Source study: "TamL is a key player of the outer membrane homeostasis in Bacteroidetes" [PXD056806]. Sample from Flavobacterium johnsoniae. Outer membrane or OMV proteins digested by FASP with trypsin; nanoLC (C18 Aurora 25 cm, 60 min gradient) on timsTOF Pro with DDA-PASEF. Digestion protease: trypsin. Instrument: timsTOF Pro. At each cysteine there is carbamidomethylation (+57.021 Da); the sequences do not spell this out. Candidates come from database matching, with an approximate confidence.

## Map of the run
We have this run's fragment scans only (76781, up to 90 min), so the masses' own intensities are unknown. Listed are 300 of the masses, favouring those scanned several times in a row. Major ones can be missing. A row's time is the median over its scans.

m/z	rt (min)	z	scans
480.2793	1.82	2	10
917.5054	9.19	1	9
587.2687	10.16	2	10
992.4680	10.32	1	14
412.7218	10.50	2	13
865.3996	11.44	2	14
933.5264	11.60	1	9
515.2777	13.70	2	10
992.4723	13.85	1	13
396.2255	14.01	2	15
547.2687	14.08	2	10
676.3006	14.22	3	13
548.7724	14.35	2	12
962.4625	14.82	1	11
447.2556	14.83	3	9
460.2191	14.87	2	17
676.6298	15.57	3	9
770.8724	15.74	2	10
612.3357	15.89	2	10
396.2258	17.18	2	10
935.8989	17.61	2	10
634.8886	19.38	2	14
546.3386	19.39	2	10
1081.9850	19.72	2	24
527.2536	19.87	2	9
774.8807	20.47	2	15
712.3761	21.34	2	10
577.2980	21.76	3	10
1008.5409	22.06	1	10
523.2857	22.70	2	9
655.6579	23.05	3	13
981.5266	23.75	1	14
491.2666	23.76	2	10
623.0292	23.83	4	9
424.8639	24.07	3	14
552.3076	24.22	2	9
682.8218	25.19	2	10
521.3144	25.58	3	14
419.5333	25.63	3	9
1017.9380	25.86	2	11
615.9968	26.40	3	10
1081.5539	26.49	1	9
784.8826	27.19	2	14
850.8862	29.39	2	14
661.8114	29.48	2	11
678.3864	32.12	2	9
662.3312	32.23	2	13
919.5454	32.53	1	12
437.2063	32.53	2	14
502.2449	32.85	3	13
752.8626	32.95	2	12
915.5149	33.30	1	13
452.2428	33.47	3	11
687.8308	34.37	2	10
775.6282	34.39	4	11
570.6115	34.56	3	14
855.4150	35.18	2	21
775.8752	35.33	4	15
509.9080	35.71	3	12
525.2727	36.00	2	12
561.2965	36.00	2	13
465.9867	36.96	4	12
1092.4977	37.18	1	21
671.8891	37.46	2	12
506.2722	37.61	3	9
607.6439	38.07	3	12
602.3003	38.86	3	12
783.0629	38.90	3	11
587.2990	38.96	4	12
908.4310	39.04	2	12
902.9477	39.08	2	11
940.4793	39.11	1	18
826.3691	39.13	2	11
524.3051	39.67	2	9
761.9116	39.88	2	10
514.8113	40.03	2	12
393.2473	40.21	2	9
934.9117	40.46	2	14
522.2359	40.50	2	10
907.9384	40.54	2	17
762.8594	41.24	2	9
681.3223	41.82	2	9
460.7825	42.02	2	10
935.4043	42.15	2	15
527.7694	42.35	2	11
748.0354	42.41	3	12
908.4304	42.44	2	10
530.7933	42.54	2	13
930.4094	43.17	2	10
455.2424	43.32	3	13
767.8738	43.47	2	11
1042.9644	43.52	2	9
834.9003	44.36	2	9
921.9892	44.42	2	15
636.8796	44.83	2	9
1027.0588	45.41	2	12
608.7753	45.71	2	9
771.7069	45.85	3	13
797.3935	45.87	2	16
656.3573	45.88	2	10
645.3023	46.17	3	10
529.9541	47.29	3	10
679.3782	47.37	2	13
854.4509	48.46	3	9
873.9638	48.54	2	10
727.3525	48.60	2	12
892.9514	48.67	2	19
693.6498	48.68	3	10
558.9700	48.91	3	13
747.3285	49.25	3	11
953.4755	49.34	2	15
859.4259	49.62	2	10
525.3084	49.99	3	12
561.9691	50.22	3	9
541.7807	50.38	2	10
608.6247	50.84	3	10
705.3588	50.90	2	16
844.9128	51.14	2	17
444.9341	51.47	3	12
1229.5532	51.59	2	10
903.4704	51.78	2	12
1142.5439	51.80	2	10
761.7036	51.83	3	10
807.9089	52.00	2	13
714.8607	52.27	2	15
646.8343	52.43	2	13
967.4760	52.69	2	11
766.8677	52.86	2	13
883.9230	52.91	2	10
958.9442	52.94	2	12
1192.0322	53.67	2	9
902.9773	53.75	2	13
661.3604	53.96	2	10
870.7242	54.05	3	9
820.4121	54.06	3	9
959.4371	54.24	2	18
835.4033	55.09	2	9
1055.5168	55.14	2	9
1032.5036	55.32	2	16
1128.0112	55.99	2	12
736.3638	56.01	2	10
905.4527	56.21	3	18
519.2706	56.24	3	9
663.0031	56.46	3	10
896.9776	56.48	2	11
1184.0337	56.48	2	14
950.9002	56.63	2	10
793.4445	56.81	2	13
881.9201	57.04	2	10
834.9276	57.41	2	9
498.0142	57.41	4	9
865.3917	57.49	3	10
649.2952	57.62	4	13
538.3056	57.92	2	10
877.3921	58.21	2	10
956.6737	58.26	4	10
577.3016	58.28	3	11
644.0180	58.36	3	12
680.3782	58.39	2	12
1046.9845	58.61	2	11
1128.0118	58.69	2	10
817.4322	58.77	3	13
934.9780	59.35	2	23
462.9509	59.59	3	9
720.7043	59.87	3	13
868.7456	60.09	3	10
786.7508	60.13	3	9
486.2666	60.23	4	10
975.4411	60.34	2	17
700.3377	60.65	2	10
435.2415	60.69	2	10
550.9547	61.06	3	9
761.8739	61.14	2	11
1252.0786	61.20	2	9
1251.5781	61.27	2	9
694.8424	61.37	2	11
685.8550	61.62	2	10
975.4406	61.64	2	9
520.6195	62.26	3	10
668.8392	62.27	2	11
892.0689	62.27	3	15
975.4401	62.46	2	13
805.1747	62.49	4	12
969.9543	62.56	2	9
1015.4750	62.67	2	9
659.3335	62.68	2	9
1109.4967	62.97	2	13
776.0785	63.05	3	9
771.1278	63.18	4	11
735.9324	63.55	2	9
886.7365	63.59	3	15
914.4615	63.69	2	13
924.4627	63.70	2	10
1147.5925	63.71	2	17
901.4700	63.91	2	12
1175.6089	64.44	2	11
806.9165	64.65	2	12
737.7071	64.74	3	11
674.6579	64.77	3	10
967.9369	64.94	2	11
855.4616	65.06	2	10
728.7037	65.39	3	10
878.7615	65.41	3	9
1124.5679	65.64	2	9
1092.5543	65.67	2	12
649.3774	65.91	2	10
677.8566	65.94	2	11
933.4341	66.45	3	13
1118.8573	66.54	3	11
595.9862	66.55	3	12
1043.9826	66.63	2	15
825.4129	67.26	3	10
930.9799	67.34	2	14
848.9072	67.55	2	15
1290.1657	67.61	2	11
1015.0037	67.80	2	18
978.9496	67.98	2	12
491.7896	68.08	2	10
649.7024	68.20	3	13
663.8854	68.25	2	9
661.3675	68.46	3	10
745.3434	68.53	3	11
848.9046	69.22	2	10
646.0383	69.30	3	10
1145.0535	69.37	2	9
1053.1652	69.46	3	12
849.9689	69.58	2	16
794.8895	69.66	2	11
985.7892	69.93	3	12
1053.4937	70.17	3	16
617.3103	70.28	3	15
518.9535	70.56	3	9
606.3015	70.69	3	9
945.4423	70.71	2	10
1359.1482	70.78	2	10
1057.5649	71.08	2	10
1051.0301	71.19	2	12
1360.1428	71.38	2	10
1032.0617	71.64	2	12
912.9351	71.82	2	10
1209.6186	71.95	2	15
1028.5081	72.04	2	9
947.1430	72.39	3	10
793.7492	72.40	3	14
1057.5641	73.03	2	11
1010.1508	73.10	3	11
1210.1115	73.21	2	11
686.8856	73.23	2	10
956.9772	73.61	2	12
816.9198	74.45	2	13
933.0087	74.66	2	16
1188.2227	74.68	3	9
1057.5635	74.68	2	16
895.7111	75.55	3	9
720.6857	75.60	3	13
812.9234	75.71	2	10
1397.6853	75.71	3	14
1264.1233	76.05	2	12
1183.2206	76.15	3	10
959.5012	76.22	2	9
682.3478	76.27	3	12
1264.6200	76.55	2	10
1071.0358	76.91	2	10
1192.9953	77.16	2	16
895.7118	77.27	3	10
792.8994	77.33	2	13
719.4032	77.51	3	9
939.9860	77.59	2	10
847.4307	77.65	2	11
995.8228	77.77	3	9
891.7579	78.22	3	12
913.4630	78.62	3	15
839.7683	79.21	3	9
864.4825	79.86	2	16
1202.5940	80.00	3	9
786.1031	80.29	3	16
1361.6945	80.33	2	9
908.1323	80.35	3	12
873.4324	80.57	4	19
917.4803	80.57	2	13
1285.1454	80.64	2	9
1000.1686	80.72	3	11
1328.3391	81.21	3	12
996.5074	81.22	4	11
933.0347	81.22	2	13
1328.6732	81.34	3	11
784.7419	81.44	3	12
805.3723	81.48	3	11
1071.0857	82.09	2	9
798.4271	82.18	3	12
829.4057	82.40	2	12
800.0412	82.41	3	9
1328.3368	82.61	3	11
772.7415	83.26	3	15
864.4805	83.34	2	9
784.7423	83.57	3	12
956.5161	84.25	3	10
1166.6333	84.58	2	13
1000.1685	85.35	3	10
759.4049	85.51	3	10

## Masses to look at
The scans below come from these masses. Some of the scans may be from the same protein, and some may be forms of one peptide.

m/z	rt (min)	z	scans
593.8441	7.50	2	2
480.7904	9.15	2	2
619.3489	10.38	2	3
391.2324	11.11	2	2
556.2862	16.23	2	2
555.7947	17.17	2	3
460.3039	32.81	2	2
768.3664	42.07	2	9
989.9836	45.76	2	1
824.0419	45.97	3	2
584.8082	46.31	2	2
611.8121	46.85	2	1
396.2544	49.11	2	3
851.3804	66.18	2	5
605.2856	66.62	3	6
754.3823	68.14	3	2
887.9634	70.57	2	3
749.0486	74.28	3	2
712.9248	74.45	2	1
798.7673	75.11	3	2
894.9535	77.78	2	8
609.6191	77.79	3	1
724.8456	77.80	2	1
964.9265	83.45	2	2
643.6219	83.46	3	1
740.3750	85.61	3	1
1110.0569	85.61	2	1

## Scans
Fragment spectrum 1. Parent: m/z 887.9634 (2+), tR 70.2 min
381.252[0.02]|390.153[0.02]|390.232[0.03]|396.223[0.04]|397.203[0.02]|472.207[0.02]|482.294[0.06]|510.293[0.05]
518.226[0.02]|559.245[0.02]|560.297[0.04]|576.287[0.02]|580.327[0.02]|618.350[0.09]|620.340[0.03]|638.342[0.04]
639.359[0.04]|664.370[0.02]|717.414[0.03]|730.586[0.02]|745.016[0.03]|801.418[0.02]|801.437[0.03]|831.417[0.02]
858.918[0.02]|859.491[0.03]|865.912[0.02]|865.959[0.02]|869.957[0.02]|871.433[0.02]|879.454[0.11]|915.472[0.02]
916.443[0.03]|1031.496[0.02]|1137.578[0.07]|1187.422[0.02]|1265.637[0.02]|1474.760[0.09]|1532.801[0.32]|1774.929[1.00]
Proposed sequence: IEGPIQYDAAVDLSVGK
Conf.: 99%
Protein: Phosphate acetyltransferase (SAMN05444388_10446, A0A1M5M4L0)
Annotated peaks: 390.23 [y4] | 396.22 [int GPIQ] | 397.20 [b4] | 482.29 [a5] | 510.29 [b5] | 560.30 [y11-H2O^2] | 618.35 [y6] | 620.34 [b6-H2O] | 638.34 [b6] | 717.41 [y7] | 801.42 [b7] | 831.42 [y16^2] | 859.49 [y9] | 879.45 [precursor-NH3^2] | 916.44 [b8] | 1137.58 [y11] | 1265.64 [y12] | 1532.80 [y15] | 1774.93 [precursor]

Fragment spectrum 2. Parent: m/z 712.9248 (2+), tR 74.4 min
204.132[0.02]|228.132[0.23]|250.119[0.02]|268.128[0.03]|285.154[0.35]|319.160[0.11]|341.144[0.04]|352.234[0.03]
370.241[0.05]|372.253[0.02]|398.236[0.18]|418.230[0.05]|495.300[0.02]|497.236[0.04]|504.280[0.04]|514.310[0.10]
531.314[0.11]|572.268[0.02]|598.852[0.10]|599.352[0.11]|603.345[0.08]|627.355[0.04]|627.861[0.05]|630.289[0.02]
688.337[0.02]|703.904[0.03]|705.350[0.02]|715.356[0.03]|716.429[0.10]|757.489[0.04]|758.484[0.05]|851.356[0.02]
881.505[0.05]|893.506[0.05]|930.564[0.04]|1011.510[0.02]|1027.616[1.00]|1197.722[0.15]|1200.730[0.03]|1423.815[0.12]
Proposed sequence: NLGIPTIIVGSGVGK
Conf.: 99%
Protein: Phosphate acetyltransferase (SAMN05444388_10446, A0A1M5M4L0)
Annotated peaks: 204.13 [y2] | 228.13 [b2] | 268.13 [b3-NH3] | 285.15 [b3] | 398.24 [b4] | 495.30 [b5] | 504.28 [y6] | 514.31 [y11^2] | 603.35 [y7] | 716.43 [y8] | 930.56 [y10] | 1027.62 [y11] | 1197.72 [y13]

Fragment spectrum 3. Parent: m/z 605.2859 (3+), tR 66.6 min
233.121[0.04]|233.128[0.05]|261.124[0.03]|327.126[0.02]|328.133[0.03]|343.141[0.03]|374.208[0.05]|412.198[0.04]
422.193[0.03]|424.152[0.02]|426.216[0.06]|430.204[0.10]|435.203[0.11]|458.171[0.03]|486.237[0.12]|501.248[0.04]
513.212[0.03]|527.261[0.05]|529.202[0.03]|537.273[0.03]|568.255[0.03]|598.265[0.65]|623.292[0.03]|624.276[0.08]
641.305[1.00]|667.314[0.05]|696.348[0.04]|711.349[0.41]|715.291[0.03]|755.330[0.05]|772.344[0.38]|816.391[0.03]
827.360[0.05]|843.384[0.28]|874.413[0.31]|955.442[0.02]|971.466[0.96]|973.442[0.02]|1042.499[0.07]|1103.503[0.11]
Proposed sequence: KWDPNMAPYIYMER
Conf.: 99%
Protein: Small ribosomal subunit protein uS2 (rpsB, A5FJG9)
Annotated peaks: 233.13 [int PY-CO] | 261.12 [int PY] | 343.14 [int PNM] | 374.21 [int PYI] | 412.20 [b3-H2O] | 422.19 [b7^2] | 424.15 [int YME] | 430.20 [b3] | 435.20 [y3] | 458.17 [int DPNM] | 486.24 [y7^2] | 513.21 [int WDPN] | 527.26 [b4] | 537.27 [int PYIY] | 598.27 [y4] | 623.29 [b5-H2O] | 624.28 [b5-NH3] | 641.31 [b5] | 711.35 [y5] | 772.34 [b6] | 843.38 [b7] | 874.41 [y6] | 971.47 [y7] | 1042.50 [y8] | 1103.50 [b9]

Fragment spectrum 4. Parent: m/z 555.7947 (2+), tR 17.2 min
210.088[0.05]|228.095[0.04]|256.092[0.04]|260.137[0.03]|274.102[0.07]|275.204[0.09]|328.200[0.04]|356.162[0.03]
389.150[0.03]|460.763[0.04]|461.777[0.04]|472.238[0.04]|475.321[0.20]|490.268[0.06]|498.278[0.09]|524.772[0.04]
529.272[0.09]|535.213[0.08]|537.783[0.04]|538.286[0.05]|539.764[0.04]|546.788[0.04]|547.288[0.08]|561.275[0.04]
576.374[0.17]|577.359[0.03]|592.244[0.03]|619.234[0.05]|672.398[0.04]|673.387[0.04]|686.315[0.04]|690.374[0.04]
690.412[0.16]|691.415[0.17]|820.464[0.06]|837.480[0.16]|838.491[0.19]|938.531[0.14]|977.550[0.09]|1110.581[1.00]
Proposed sequence: DGTFNTLSKK
Conf.: 99%
Protein: Small ribosomal subunit protein uS2 (rpsB, A5FJG9)
Annotated peaks: 256.09 [b3-H2O] | 274.10 [b3] | 275.20 [y2] | 460.76 [y8-H2O^2] | 475.32 [y4] | 498.28 [y9^2] | 535.21 [b5] | 546.79 [precursor-H2O^2] | 576.37 [y5] | 619.23 [b6-NH3] | 672.40 [y6-H2O] | 673.39 [y6-NH3] | 690.41 [y6] | 837.48 [y7] | 938.53 [y8] | 1110.58 [precursor]

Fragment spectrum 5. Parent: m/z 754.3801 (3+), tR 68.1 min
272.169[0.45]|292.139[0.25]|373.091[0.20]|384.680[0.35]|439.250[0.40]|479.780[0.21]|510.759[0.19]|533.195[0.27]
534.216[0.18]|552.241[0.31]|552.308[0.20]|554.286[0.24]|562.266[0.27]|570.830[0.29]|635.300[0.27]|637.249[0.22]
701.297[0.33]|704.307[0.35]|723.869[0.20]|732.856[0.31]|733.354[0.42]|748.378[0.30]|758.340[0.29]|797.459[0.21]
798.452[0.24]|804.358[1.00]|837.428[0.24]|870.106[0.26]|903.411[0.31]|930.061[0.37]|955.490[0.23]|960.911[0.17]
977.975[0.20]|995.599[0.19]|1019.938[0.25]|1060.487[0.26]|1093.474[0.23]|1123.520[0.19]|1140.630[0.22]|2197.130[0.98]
Proposed sequence: EAQKLNIPVFAM(ox)VDTNSDPR
Conf.: 90%
Protein: Small ribosomal subunit protein uS2 (rpsB, A5FJG9)
Annotated peaks: 272.17 [y2] | 439.25 [b8-NH3^2] | 552.24 [y10-H2O^2] | 552.31 [b5-H2O] | 562.27 [int PVFAM(ox)] | 570.83 [b10^2] | 732.86 [y13^2] | 733.35 [y13^2 isotope] | 748.38 [precursor-H2O^3] | 797.46 [b7] | 804.36 [y7] | 837.43 [b15^2] | 903.41 [y8] | 1140.63 [b10]

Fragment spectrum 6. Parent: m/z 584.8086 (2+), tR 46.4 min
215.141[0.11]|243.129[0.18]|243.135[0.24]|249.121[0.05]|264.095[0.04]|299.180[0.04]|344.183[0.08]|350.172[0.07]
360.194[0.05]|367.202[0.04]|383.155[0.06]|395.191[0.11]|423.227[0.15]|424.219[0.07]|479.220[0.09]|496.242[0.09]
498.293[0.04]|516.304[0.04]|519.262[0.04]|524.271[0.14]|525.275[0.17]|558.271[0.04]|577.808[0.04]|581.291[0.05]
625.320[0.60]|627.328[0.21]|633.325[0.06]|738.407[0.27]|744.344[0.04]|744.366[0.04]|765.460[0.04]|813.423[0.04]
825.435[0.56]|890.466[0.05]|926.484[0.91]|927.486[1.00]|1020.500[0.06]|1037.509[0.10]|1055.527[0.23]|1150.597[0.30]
Proposed sequence: IETSITTFEK
Conf.: 99%
Protein: Phosphate acetyltransferase (SAMN05444388_10446, A0A1M5M4L0)
Annotated peaks: 215.14 [a2] | 243.14 [b2] | 344.18 [b3] | 350.17 [int TTF] | 423.23 [y3] | 519.26 [y9-H2O^2] | 524.27 [y4] | 625.32 [y5] | 627.33 [b6-H2O] | 738.41 [y6] | 825.44 [y7] | 926.48 [y8] | 927.49 [y8 isotope] | 1037.51 [y9-H2O] | 1055.53 [y9]

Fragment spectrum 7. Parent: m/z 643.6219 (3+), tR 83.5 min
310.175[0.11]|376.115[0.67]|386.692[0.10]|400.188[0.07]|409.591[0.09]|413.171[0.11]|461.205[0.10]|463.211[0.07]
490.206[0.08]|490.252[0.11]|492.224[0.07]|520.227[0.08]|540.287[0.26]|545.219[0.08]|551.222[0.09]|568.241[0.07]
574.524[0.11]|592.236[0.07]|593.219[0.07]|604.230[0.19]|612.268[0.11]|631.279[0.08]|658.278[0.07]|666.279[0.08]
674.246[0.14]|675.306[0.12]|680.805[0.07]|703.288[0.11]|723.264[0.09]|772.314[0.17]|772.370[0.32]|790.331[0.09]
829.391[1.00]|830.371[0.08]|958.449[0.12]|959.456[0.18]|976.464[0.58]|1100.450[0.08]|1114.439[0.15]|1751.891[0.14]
Proposed sequence: DLMEDVSYFGTMMVYK
Conf.: 99%
Protein: Phosphate acetyltransferase (SAMN05444388_10446, A0A1M5M4L0)
Annotated peaks: 310.18 [y2] | 376.12 [int MED] | 386.69 [y6^2] | 540.29 [y4] | 604.23 [b5] | 675.31 [a6] | 703.29 [b6] | 772.31 [b7-H2O] | 772.37 [y6] | 790.33 [b7] | 829.39 [y7] | 958.45 [y8-H2O] | 976.46 [y8] | 1100.45 [b9]

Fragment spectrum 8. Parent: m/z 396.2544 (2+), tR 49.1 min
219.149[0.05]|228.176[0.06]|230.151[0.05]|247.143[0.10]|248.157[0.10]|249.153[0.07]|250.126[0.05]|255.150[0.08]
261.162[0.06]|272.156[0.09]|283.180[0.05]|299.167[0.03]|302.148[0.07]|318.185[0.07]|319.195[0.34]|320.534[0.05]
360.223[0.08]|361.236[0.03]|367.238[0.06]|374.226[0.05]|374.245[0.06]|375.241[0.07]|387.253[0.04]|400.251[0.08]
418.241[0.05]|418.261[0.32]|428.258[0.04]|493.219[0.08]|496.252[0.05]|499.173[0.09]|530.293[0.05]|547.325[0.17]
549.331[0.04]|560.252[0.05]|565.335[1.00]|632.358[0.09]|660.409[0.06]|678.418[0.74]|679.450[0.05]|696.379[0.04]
Proposed sequence: ILFVATK
Conf.: 98%
Protein: Small ribosomal subunit protein uS2 (rpsB, A5FJG9)
Annotated peaks: 219.15 [int FV-CO] | 230.15 [y2-H2O] | 247.14 [int FV] | 248.16 [y2] | 319.20 [y3] | 374.25 [b3] | 387.25 [precursor-H2O^2] | 400.25 [y4-H2O] | 418.26 [y4] | 547.33 [y5-H2O] | 565.34 [y5] | 660.41 [y6-H2O] | 678.42 [y6]

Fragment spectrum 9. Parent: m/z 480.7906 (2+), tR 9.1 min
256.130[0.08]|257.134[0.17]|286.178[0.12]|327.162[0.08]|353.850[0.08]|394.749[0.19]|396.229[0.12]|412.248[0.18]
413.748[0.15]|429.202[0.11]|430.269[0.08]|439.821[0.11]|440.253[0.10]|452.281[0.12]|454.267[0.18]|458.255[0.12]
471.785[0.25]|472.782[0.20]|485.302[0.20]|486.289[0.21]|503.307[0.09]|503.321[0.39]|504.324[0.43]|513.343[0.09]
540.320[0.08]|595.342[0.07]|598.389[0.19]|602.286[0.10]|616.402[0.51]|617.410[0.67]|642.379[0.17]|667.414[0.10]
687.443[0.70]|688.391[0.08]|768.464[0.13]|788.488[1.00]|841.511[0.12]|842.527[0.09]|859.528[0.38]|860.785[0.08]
Proposed sequence: TATAIVKEK
Conf.: 99%
Protein: Phosphate acetyltransferase (SAMN05444388_10446, A0A1M5M4L0)
Annotated peaks: 256.13 [b3-H2O] | 286.18 [int TAI] | 327.16 [b4-H2O] | 394.75 [y7^2] | 430.27 [y8^2] | 440.25 [b5-H2O] | 471.79 [precursor-H2O^2] | 486.29 [y4-NH3] | 503.32 [y4] | 598.39 [y5-H2O] | 616.40 [y5] | 667.41 [b7-H2O] | 687.44 [y6] | 788.49 [y7] | 841.51 [y8-H2O] | 859.53 [y8]

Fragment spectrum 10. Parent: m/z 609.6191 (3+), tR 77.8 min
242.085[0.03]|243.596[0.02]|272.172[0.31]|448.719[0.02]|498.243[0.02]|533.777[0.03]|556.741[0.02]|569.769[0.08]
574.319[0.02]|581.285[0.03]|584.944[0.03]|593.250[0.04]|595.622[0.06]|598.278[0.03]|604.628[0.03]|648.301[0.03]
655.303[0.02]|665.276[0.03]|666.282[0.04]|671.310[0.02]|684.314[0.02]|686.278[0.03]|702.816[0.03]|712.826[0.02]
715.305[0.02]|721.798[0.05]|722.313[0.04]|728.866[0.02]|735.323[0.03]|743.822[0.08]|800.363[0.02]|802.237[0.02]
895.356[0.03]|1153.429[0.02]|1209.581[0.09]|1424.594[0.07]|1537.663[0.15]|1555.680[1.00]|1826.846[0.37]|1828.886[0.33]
Proposed sequence: none found

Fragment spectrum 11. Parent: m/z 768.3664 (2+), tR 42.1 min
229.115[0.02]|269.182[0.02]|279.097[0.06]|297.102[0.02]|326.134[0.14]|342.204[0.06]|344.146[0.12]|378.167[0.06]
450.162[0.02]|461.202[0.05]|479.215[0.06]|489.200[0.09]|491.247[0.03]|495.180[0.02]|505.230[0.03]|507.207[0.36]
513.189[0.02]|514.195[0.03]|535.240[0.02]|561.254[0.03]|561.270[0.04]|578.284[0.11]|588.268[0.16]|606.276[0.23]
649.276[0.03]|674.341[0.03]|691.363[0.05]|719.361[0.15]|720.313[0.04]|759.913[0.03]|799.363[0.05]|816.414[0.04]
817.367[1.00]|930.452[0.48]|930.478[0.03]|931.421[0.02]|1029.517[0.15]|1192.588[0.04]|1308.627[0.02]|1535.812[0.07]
Proposed sequence: EVDYVIPANDDASK
Conf.: 99%
Protein: Small ribosomal subunit protein uS2 (rpsB, A5FJG9)
Annotated peaks: 229.12 [b2] | 279.10 [int DY] | 326.13 [b3-H2O] | 344.15 [b3] | 378.17 [int VDY] | 479.22 [a4] | 489.20 [b4-H2O] | 491.25 [int DYVI] | 507.21 [b4] | 513.19 [int PANDD] | 535.24 [y5] | 578.28 [a5] | 588.27 [b5-H2O] | 606.28 [b5] | 649.28 [y6] | 691.36 [a6] | 719.36 [b6] | 720.31 [y7] | 799.36 [y8-H2O] | 816.41 [b7] | 817.37 [y8] | 930.45 [y9] | 1029.52 [y10] | 1192.59 [y11]

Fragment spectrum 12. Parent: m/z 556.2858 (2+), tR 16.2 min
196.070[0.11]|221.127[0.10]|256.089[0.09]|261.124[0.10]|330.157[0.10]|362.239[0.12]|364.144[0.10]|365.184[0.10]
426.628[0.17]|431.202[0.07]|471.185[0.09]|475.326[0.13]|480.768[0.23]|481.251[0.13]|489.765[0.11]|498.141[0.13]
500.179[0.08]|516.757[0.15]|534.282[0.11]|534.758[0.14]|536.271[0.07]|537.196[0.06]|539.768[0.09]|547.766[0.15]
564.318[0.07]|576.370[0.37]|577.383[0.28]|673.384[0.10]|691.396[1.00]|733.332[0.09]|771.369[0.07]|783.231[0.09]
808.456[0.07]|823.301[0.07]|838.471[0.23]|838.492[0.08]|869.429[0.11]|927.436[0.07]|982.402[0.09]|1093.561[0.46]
Compared with scan 4, the neutral mass is about 0.98 Da heavier. The peaks in common include scan 4's y4 and y5. Moved by the same mass: that scan's y6 to 691.40, y7 to 838.47.
Proposed sequence: DGTFN(deam)TLSKK
Conf.: 99%
Protein: Small ribosomal subunit protein uS2 (rpsB, A5FJG9)
Annotated peaks: 256.09 [b3-H2O] | 362.24 [y3] | 475.33 [y4] | 489.77 [y9-H2O^2] | 547.77 [precursor-NH3^2] | 576.37 [y5] | 673.38 [y6-H2O] | 691.40 [y6] | 838.47 [y7]

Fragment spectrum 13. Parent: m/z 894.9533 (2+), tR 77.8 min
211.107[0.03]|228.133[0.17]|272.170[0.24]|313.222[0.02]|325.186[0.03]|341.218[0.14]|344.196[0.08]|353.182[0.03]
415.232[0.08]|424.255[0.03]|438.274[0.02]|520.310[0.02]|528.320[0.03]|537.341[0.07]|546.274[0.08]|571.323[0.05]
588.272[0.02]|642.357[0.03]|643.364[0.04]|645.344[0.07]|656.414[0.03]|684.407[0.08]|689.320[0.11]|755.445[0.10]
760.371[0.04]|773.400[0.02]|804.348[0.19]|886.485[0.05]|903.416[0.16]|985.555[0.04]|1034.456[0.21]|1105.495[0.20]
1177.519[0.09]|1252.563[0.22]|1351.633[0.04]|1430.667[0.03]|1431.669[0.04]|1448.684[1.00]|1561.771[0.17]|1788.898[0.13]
Against scan 5, this peptide measures about 472.23 Da lighter. Recurring here: scan 5's y2, y7 and y8.
Proposed sequence: LNIPVFAMVDTNSDPR
Conf.: 99%
Protein: Small ribosomal subunit protein uS2 (rpsB, A5FJG9)
Annotated peaks: 211.11 [b2-NH3] | 228.13 [b2] | 272.17 [y2] | 313.22 [a3] | 325.19 [int NIP] | 341.22 [b3] | 344.20 [int PVF] | 415.23 [int PVFA] | 424.26 [int NIPV] | 438.27 [b4] | 520.31 [b5-NH3] | 537.34 [b5] | 546.27 [int PVFAM] | 588.27 [y5] | 645.34 [int PVFAMV] | 656.41 [a6] | 684.41 [b6] | 689.32 [y6] | 755.45 [b7] | 804.35 [y7] | 886.49 [b8] | 903.42 [y8] | 985.56 [b9] | 1034.46 [y9] | 1105.50 [y10] | 1252.56 [y11] | 1351.63 [y12] | 1430.67 [y13-H2O] | 1431.67 [y13-NH3] | 1448.68 [y13] | 1561.77 [y14] | 1788.90 [precursor]

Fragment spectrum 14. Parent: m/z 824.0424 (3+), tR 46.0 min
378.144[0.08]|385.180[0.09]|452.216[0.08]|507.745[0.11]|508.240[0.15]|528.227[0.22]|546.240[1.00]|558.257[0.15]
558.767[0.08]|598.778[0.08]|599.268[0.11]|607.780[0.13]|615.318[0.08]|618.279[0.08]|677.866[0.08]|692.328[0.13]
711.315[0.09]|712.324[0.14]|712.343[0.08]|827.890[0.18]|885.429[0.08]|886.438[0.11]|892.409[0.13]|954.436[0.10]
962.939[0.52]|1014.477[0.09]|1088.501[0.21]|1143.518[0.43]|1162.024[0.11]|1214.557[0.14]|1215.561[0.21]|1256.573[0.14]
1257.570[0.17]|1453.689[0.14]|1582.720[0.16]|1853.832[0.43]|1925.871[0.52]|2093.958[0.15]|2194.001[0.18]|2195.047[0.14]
Proposed sequence: GAEKEVEAAEEAPAAEAEAAPATEE
Conf.: 90%
Protein: Small ribosomal subunit protein uS2 (rpsB, A5FJG9)
Annotated peaks: 378.14 [y3] | 507.75 [b10^2] | 528.23 [y5-H2O] | 546.24 [y5] | 598.78 [b12-H2O^2] | 599.27 [y6-H2O] | 607.78 [b12^2] | 885.43 [b9] | 954.44 [b20-NH3^2] | 962.94 [b20^2] | 1014.48 [b10] | 1088.50 [b23-H2O^2] | 1143.52 [b11] | 1162.02 [b24^2] | 1214.56 [b12] | 1256.57 [y13] | 1257.57 [y13 isotope] | 1453.69 [b15] | 1582.72 [b16] | 1853.83 [b19] | 2194.00 [b23]

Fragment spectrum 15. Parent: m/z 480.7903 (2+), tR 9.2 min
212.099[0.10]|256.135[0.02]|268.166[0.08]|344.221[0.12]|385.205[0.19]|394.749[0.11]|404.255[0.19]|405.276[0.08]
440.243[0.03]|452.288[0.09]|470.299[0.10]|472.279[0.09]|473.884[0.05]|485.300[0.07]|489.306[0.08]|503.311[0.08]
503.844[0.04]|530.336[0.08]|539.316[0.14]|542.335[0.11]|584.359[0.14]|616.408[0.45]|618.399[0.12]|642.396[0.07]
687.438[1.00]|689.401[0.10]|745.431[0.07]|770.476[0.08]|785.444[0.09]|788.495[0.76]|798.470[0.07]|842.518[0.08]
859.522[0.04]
Same precursor as scan 9 and at about the same time. Shared peaks include that scan's y4, y5, y6, y7, y7^2 and y8.
Proposed sequence: TATAIVKEK
Conf.: 99%
Protein: Phosphate acetyltransferase (SAMN05444388_10446, A0A1M5M4L0)
Annotated peaks: 344.22 [y6^2] | 394.75 [y7^2] | 404.26 [y3] | 440.24 [b5-H2O] | 470.30 [int IVKE] | 472.28 [precursor-NH3^2] | 485.30 [y4-H2O] | 503.31 [y4] | 539.32 [b6-H2O] | 616.41 [y5] | 687.44 [y6] | 770.48 [y7-H2O] | 788.50 [y7] | 859.52 [y8]

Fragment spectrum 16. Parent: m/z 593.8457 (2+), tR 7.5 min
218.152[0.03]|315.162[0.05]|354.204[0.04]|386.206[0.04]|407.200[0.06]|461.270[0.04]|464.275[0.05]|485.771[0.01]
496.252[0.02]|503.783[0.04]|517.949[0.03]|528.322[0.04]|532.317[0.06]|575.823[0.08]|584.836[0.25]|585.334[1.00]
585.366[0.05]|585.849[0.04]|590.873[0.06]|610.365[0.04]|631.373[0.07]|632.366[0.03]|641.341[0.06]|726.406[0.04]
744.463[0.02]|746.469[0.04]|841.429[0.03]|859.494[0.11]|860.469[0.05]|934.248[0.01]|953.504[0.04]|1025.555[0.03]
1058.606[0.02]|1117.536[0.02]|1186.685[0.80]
Proposed sequence: QAKDIVADKAK
Conf.: 99%
Protein: Small ribosomal subunit protein uS2 (rpsB, A5FJG9)
Annotated peaks: 218.15 [y2] | 461.27 [y4] | 532.32 [y5] | 584.84 [precursor-H2O^2] | 585.33 [precursor-NH3^2] | 631.37 [y6] | 726.41 [b7] | 744.46 [y7] | 841.43 [b8] | 859.49 [y8] | 1058.61 [y10]

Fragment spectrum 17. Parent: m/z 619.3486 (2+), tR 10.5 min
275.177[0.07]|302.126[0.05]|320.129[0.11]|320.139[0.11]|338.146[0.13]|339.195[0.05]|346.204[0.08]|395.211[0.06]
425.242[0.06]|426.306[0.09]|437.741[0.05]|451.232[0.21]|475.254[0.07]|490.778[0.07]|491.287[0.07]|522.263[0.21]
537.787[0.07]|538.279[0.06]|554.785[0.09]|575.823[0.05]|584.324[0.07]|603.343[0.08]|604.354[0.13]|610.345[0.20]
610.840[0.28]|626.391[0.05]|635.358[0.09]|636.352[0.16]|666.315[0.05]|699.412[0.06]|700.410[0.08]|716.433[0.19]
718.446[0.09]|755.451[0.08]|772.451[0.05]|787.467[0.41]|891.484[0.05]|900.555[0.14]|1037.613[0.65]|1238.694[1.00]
Proposed sequence: AEHIAIKEAQK
Conf.: 99%
Protein: Small ribosomal subunit protein uS2 (rpsB, A5FJG9)
Annotated peaks: 275.18 [y2] | 320.14 [b3-H2O] | 338.15 [b3] | 346.20 [y3] | 426.31 [int IAIK] | 437.74 [b8-H2O^2] | 451.23 [b4] | 475.25 [y4] | 522.26 [b5] | 537.79 [b10-NH3^2] | 603.34 [y5] | 610.35 [precursor-H2O^2] | 610.84 [precursor-NH3^2] | 635.36 [b6] | 699.41 [y6-NH3] | 716.43 [y6] | 787.47 [y7] | 900.56 [y8] | 1037.61 [y9]

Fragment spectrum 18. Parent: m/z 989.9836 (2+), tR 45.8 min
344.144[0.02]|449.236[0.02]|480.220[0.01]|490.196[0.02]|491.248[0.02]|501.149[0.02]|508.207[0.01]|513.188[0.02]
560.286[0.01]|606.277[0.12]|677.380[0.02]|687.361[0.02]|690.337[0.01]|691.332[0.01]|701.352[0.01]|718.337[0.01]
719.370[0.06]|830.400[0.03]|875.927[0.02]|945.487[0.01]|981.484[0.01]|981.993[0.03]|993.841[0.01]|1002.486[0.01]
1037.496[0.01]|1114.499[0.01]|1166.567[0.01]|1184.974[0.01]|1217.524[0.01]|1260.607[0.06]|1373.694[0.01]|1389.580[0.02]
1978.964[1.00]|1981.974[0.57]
Compared with scan 11, the neutral mass is about 443.23 Da heavier. Shared peaks include that scan's b3, b5 and b6. Shifted by that mass: scan 11's y8 to 1260.61 (y12 here), y9 to 1373.69 (y13 here).
Proposed sequence: EVDYVIPANDDASKSIDK
Conf.: 90%
Protein: Small ribosomal subunit protein uS2 (rpsB, A5FJG9)
Annotated peaks: 344.14 [b3] | 606.28 [b5] | 677.38 [y6] | 687.36 [y13^2] | 701.35 [b6-H2O] | 719.37 [b6] | 875.93 [y16^2] | 981.48 [precursor-NH3^2] | 1260.61 [y12] | 1373.69 [y13] | 1978.96 [precursor]

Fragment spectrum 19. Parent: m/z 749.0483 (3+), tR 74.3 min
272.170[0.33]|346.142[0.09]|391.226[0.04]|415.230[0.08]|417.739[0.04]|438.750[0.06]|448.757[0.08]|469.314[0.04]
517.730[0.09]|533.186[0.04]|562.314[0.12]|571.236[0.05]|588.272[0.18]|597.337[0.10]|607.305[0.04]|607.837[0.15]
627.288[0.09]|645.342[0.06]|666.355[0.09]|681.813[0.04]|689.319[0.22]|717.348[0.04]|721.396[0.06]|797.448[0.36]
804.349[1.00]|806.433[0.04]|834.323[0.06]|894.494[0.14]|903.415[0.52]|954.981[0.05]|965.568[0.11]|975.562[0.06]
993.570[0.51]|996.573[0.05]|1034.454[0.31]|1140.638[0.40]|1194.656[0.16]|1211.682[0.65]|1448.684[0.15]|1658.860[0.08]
Relative to scan 5, this peptide measures about 16.00 Da lighter. The peaks in common include scan 5's b7, b10, y2, y7 and y8.
Proposed sequence: EAQKLNIPVFAMVDTNSDPR
Conf.: 99%
Protein: Small ribosomal subunit protein uS2 (rpsB, A5FJG9)
Annotated peaks: 272.17 [y2] | 346.14 [int MVD] | 415.23 [int PVFA] | 438.75 [b8-H2O^2] | 469.31 [int KLNI] | 517.73 [y9^2] | 562.31 [b10-NH3^2] | 588.27 [y5] | 597.34 [b11-H2O^2] | 645.34 [int PVFAMV] | 666.36 [b6-H2O] | 689.32 [y6] | 721.40 [b13^2] | 797.45 [b7] | 804.35 [y7] | 894.49 [b8] | 903.42 [y8] | 965.57 [a9] | 975.56 [b9-H2O] | 993.57 [b9] | 1034.45 [y9] | 1140.64 [b10] | 1194.66 [b11-NH3] | 1211.68 [b11] | 1448.68 [y13]

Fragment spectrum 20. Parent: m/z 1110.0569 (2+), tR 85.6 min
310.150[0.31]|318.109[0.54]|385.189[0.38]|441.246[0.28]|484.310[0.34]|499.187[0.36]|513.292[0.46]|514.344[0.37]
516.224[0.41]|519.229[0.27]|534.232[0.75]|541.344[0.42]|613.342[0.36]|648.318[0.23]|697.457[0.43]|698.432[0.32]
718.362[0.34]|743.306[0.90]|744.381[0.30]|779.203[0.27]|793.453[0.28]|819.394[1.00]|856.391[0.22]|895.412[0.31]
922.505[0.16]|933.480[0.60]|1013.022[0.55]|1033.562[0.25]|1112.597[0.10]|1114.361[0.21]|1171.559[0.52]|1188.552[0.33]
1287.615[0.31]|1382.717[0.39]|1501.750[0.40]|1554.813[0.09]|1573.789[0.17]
Proposed sequence: GCTVDDIINTVVITAIQAQGM
Conf.: 90%
Protein: Phosphate acetyltransferase (SAMN05444388_10446, A0A1M5M4L0)
Annotated peaks: 318.11 [y3-NH3] | 441.25 [int IQAQ] | 534.23 [y5] | 743.31 [b7-H2O] | 819.39 [y8] | 856.39 [b8-H2O] | 1112.60 [y11-H2O] | 1188.55 [b11] | 1287.62 [b12] | 1501.75 [b14]

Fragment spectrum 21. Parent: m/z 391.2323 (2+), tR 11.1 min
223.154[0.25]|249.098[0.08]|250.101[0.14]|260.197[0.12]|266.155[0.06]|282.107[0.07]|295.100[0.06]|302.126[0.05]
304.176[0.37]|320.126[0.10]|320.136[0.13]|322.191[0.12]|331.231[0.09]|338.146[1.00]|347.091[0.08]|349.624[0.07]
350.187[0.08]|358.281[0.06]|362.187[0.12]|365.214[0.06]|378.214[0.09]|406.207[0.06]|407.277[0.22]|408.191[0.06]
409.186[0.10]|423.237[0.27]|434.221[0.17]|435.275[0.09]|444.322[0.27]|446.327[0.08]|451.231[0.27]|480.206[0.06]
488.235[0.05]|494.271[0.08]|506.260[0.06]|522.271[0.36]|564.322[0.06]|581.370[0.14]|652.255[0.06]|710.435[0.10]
Against scan 17, this peptide measures about 456.23 Da lighter. Recurring here: that scan's b3, b4 and b5. Shifted by that mass: that scan's y6 to 260.20 (y2 here), y7 to 331.23 (y3 here), y8 to 444.32 (y4 here), y9 to 581.37 (y5 here).
Proposed sequence: AEHIAIK
Conf.: 98%
Protein: Small ribosomal subunit protein uS2 (rpsB, A5FJG9)
Annotated peaks: 260.20 [y2] | 320.14 [b3-H2O] | 322.19 [int HIA] | 331.23 [y3] | 338.15 [b3] | 423.24 [a4] | 435.28 [int HIAI] | 444.32 [y4] | 451.23 [b4] | 494.27 [a5] | 522.27 [b5] | 581.37 [y5]

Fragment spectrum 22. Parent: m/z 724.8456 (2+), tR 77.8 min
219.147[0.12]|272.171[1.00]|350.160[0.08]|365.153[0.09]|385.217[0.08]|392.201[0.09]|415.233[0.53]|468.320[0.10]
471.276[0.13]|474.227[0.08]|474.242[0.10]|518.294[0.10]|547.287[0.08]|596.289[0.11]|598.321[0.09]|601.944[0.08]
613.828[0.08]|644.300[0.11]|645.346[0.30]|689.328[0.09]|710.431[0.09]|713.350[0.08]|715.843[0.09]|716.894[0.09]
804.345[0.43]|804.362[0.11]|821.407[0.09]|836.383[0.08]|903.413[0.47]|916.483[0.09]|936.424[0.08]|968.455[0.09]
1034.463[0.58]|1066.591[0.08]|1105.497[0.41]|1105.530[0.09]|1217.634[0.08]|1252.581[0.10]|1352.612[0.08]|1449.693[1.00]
Against scan 13, the neutral mass is about 340.22 Da lighter. Recurring here: that scan's y2, y6, y7, y8, y9, y10 and y11. Moved by the same mass: scan 13's b7 to 415.23 (b4 here), b9 to 645.35 (b6 here).
Proposed sequence: PVFAMVDTNSDPR
Conf.: 99%
Protein: Small ribosomal subunit protein uS2 (rpsB, A5FJG9)
Annotated peaks: 272.17 [y2] | 415.23 [b4] | 474.23 [y4] | 645.35 [b6] | 689.33 [y6] | 715.84 [precursor-H2O^2] | 804.35 [y7] | 903.41 [y8] | 1034.46 [y9] | 1105.50 [y10] | 1252.58 [y11]

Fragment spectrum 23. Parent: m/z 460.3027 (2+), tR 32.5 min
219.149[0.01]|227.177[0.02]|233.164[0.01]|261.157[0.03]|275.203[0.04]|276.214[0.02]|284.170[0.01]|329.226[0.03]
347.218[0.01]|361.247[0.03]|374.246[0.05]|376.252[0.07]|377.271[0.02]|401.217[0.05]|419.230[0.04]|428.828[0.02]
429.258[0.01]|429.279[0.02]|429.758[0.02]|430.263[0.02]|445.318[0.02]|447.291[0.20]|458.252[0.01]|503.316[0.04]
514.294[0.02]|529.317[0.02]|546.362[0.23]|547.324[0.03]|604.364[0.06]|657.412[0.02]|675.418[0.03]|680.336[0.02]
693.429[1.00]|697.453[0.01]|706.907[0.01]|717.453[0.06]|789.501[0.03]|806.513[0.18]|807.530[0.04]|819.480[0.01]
Compared with scan 8, the neutral mass is about 128.10 Da heavier. Recurring here: that scan's b3. Moved by the same mass: that scan's y2 to 376.25 (y3 here), y3 to 447.29 (y4 here), y4 to 546.36 (y5 here), y5 to 693.43 (y6 here), y6 to 806.51 (y7 here).
Proposed sequence: ILFVATKK
Conf.: 99%
Protein: Small ribosomal subunit protein uS2 (rpsB, A5FJG9)
Annotated peaks: 227.18 [b2] | 233.16 [int LF-CO] | 261.16 [int LF] | 275.20 [y2] | 347.22 [y6^2] | 374.25 [b3] | 376.25 [y3] | 419.23 [int FVAT] | 429.28 [y4-H2O] | 430.26 [y4-NH3] | 447.29 [y4] | 546.36 [y5] | 675.42 [y6-H2O] | 693.43 [y6] | 806.51 [y7]

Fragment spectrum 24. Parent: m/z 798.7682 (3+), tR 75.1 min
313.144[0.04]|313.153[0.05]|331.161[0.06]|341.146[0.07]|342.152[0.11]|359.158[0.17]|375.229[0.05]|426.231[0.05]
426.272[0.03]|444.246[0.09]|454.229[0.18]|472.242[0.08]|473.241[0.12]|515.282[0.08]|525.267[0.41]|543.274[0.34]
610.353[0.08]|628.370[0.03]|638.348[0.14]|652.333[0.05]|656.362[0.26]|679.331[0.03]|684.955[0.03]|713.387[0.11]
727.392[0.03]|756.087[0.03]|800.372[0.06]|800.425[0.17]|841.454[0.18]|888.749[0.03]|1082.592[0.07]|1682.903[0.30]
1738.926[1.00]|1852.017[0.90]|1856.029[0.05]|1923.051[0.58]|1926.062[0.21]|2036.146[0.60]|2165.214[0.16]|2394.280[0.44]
Proposed sequence: ETGALAIGPMLQGLNKPVNDLSR
Conf.: 90%
Protein: Phosphate acetyltransferase (SAMN05444388_10446, A0A1M5M4L0)
Annotated peaks: 331.16 [a4] | 341.15 [b4-H2O] | 359.16 [b4] | 375.23 [y3] | 444.25 [a5] | 454.23 [b5-H2O] | 472.24 [b5] | 473.24 [y4-NH3] | 515.28 [a6] | 525.27 [b6-H2O] | 543.27 [b6] | 628.37 [a7] | 638.35 [b7-H2O] | 656.36 [b7] | 713.39 [b8] | 800.43 [y7] | 841.45 [y15^2] | 1082.59 [y21^2] | 1738.93 [y16] | 1852.02 [y17] | 1923.05 [y18] | 2036.15 [y19] | 2394.28 [precursor]

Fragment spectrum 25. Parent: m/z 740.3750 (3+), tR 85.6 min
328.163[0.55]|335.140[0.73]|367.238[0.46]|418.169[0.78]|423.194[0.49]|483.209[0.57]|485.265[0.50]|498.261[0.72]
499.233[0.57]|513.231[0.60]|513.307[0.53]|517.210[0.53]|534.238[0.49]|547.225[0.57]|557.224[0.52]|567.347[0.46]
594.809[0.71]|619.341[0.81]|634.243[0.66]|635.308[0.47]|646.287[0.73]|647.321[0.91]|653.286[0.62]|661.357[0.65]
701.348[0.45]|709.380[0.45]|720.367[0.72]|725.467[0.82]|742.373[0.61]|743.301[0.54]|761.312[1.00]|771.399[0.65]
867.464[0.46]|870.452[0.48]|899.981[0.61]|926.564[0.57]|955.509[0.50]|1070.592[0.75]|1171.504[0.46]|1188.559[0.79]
Proposed sequence: GCTVDDIINTVVITAIQAQGM
Conf.: 90%
Protein: Phosphate acetyltransferase (SAMN05444388_10446, A0A1M5M4L0)
Annotated peaks: 328.16 [int QAQ] | 335.14 [y3] | 418.17 [b4] | 517.21 [y5-NH3] | 534.24 [y5] | 647.32 [y6] | 743.30 [b7-H2O] | 761.31 [b7] | 1188.56 [b11]

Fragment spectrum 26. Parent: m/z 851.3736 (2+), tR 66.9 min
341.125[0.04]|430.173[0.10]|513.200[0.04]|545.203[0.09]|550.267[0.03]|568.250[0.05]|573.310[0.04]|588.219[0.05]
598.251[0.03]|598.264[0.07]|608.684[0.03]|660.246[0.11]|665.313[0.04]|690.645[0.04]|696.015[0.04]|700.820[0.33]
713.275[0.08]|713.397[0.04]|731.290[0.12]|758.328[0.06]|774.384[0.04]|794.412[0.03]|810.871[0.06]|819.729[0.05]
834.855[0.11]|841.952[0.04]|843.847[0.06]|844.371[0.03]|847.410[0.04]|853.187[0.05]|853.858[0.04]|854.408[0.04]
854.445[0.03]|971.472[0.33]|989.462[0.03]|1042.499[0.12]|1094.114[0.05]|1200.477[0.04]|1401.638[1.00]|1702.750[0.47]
Compared with scan 3, the neutral mass is about 112.10 Da lighter. Shared peaks include scan 3's y4, y7 and y8. Shifted by that mass: that scan's b6 to 660.25 (b5 here), b7 to 731.29 (b6 here).
Proposed sequence: WDPNM(ox)APYIYMER
Conf.: 99%
Protein: Small ribosomal subunit protein uS2 (rpsB, A5FJG9)
Annotated peaks: 430.17 [int PNM(ox)A] | 513.20 [b4] | 598.26 [y4] | 660.25 [b5] | 700.82 [y11^2] | 713.28 [b6-H2O] | 731.29 [b6] | 758.33 [y12^2] | 971.47 [y7] | 1042.50 [y8]

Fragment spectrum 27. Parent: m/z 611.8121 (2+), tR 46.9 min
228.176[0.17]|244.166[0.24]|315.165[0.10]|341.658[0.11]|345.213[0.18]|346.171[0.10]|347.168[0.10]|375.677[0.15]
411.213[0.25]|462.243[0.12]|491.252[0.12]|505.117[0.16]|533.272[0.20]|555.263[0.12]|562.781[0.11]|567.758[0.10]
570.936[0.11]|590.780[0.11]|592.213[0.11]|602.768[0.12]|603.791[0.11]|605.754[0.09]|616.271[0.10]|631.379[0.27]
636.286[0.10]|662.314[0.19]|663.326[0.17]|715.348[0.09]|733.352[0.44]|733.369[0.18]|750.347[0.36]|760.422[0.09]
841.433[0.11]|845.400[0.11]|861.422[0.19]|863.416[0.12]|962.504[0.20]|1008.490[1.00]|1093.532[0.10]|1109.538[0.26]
Proposed sequence: ITFQAEGMTPK
Conf.: 99%
Protein: Phosphate acetyltransferase (SAMN05444388_10446, A0A1M5M4L0)
Annotated peaks: 244.17 [y2] | 345.21 [y3] | 347.17 [int FQA] | 533.27 [y5] | 555.26 [y10^2] | 662.31 [y6] | 715.35 [y7-H2O] | 733.35 [y7] | 861.42 [y8] | 1008.49 [y9] | 1109.54 [y10]

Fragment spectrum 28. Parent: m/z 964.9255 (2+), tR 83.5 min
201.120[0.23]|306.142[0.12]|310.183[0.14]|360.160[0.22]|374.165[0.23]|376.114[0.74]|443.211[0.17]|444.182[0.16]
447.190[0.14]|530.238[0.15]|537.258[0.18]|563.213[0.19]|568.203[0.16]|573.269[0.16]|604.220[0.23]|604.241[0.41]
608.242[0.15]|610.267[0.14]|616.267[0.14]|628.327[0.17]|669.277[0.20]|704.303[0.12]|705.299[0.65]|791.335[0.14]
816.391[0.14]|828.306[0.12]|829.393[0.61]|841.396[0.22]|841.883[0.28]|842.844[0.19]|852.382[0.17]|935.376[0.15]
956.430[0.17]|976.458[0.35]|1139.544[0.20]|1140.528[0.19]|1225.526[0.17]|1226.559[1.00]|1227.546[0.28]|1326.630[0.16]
Same neutral mass as scan 7, in a different charge state and at about the same time. Recurring here: that scan's b5, y7 and y8.
Proposed sequence: DLMEDVSYFGTMMVYK
Conf.: 90%
Protein: Phosphate acetyltransferase (SAMN05444388_10446, A0A1M5M4L0)
Annotated peaks: 201.12 [a2] | 360.16 [b3] | 376.11 [int MED] | 604.22 [b5] | 829.39 [y7] | 841.88 [y14-H2O^2] | 935.38 [b8-H2O] | 956.43 [precursor-NH3^2] | 976.46 [y8] | 1139.54 [y9] | 1226.56 [y10]

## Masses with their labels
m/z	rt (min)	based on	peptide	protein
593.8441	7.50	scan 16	QAKDIVADKAK	rpsB
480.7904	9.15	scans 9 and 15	TATAIVKEK	Phosphate acetyltransferase (A0A1M5M4L0)
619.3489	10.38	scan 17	AEHIAIKEAQK	rpsB
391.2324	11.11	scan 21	AEHIAIK	rpsB
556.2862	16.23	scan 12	DGTFN(deam)TLSKK	rpsB
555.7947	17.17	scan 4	DGTFNTLSKK	rpsB
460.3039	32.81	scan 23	ILFVATKK	rpsB
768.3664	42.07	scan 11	EVDYVIPANDDASK	rpsB
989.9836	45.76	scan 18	EVDYVIPANDDASKSIDK	rpsB
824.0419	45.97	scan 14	GAEKEVEAAEEAPAAEAEAAPATEE	rpsB
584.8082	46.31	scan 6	IETSITTFEK	Phosphate acetyltransferase (A0A1M5M4L0)
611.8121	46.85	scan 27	ITFQAEGMTPK	Phosphate acetyltransferase (A0A1M5M4L0)
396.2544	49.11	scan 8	ILFVATK	rpsB
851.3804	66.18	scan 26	WDPNM(ox)APYIYMER	rpsB
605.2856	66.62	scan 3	KWDPNMAPYIYMER	rpsB
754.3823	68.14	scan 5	EAQKLNIPVFAM(ox)VDTNSDPR	rpsB
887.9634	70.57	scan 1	IEGPIQYDAAVDLSVGK	Phosphate acetyltransferase (A0A1M5M4L0)
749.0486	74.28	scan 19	EAQKLNIPVFAMVDTNSDPR	rpsB
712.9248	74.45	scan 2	NLGIPTIIVGSGVGK	Phosphate acetyltransferase (A0A1M5M4L0)
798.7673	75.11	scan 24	ETGALAIGPMLQGLNKPVNDLSR	Phosphate acetyltransferase (A0A1M5M4L0)
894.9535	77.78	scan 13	LNIPVFAMVDTNSDPR	rpsB
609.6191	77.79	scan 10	unknown	-
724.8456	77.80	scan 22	PVFAMVDTNSDPR	rpsB
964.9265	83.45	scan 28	DLMEDVSYFGTMMVYK	Phosphate acetyltransferase (A0A1M5M4L0)
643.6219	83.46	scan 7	DLMEDVSYFGTMMVYK	Phosphate acetyltransferase (A0A1M5M4L0)
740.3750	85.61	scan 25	GCTVDDIINTVVITAIQAQGM	Phosphate acetyltransferase (A0A1M5M4L0)
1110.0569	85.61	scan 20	GCTVDDIINTVVITAIQAQGM	Phosphate acetyltransferase (A0A1M5M4L0)

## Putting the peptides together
- Scans 1, 2, 6, 7, 9, 15, 20, 24, 25, 27 and 28: 8 peptides of Phosphate acetyltransferase (SAMN05444388_10446, A0A1M5M4L0). These scans cover residues 132-146, 340-349, 361-371, 472-487, 591-599, 605-621 and 654-697 of its 697 residues.
- Scans 3, 4, 5, 8, 11, 12, 13, 14, 16, 17, 18, 19, 21, 22, 23 and 26: 14 peptides of Small ribosomal subunit protein uS2 (rpsB, A5FJG9). These scans cover residues 23-36, 68-86, 124-133, 169-213 and 230-254 of its 254 residues.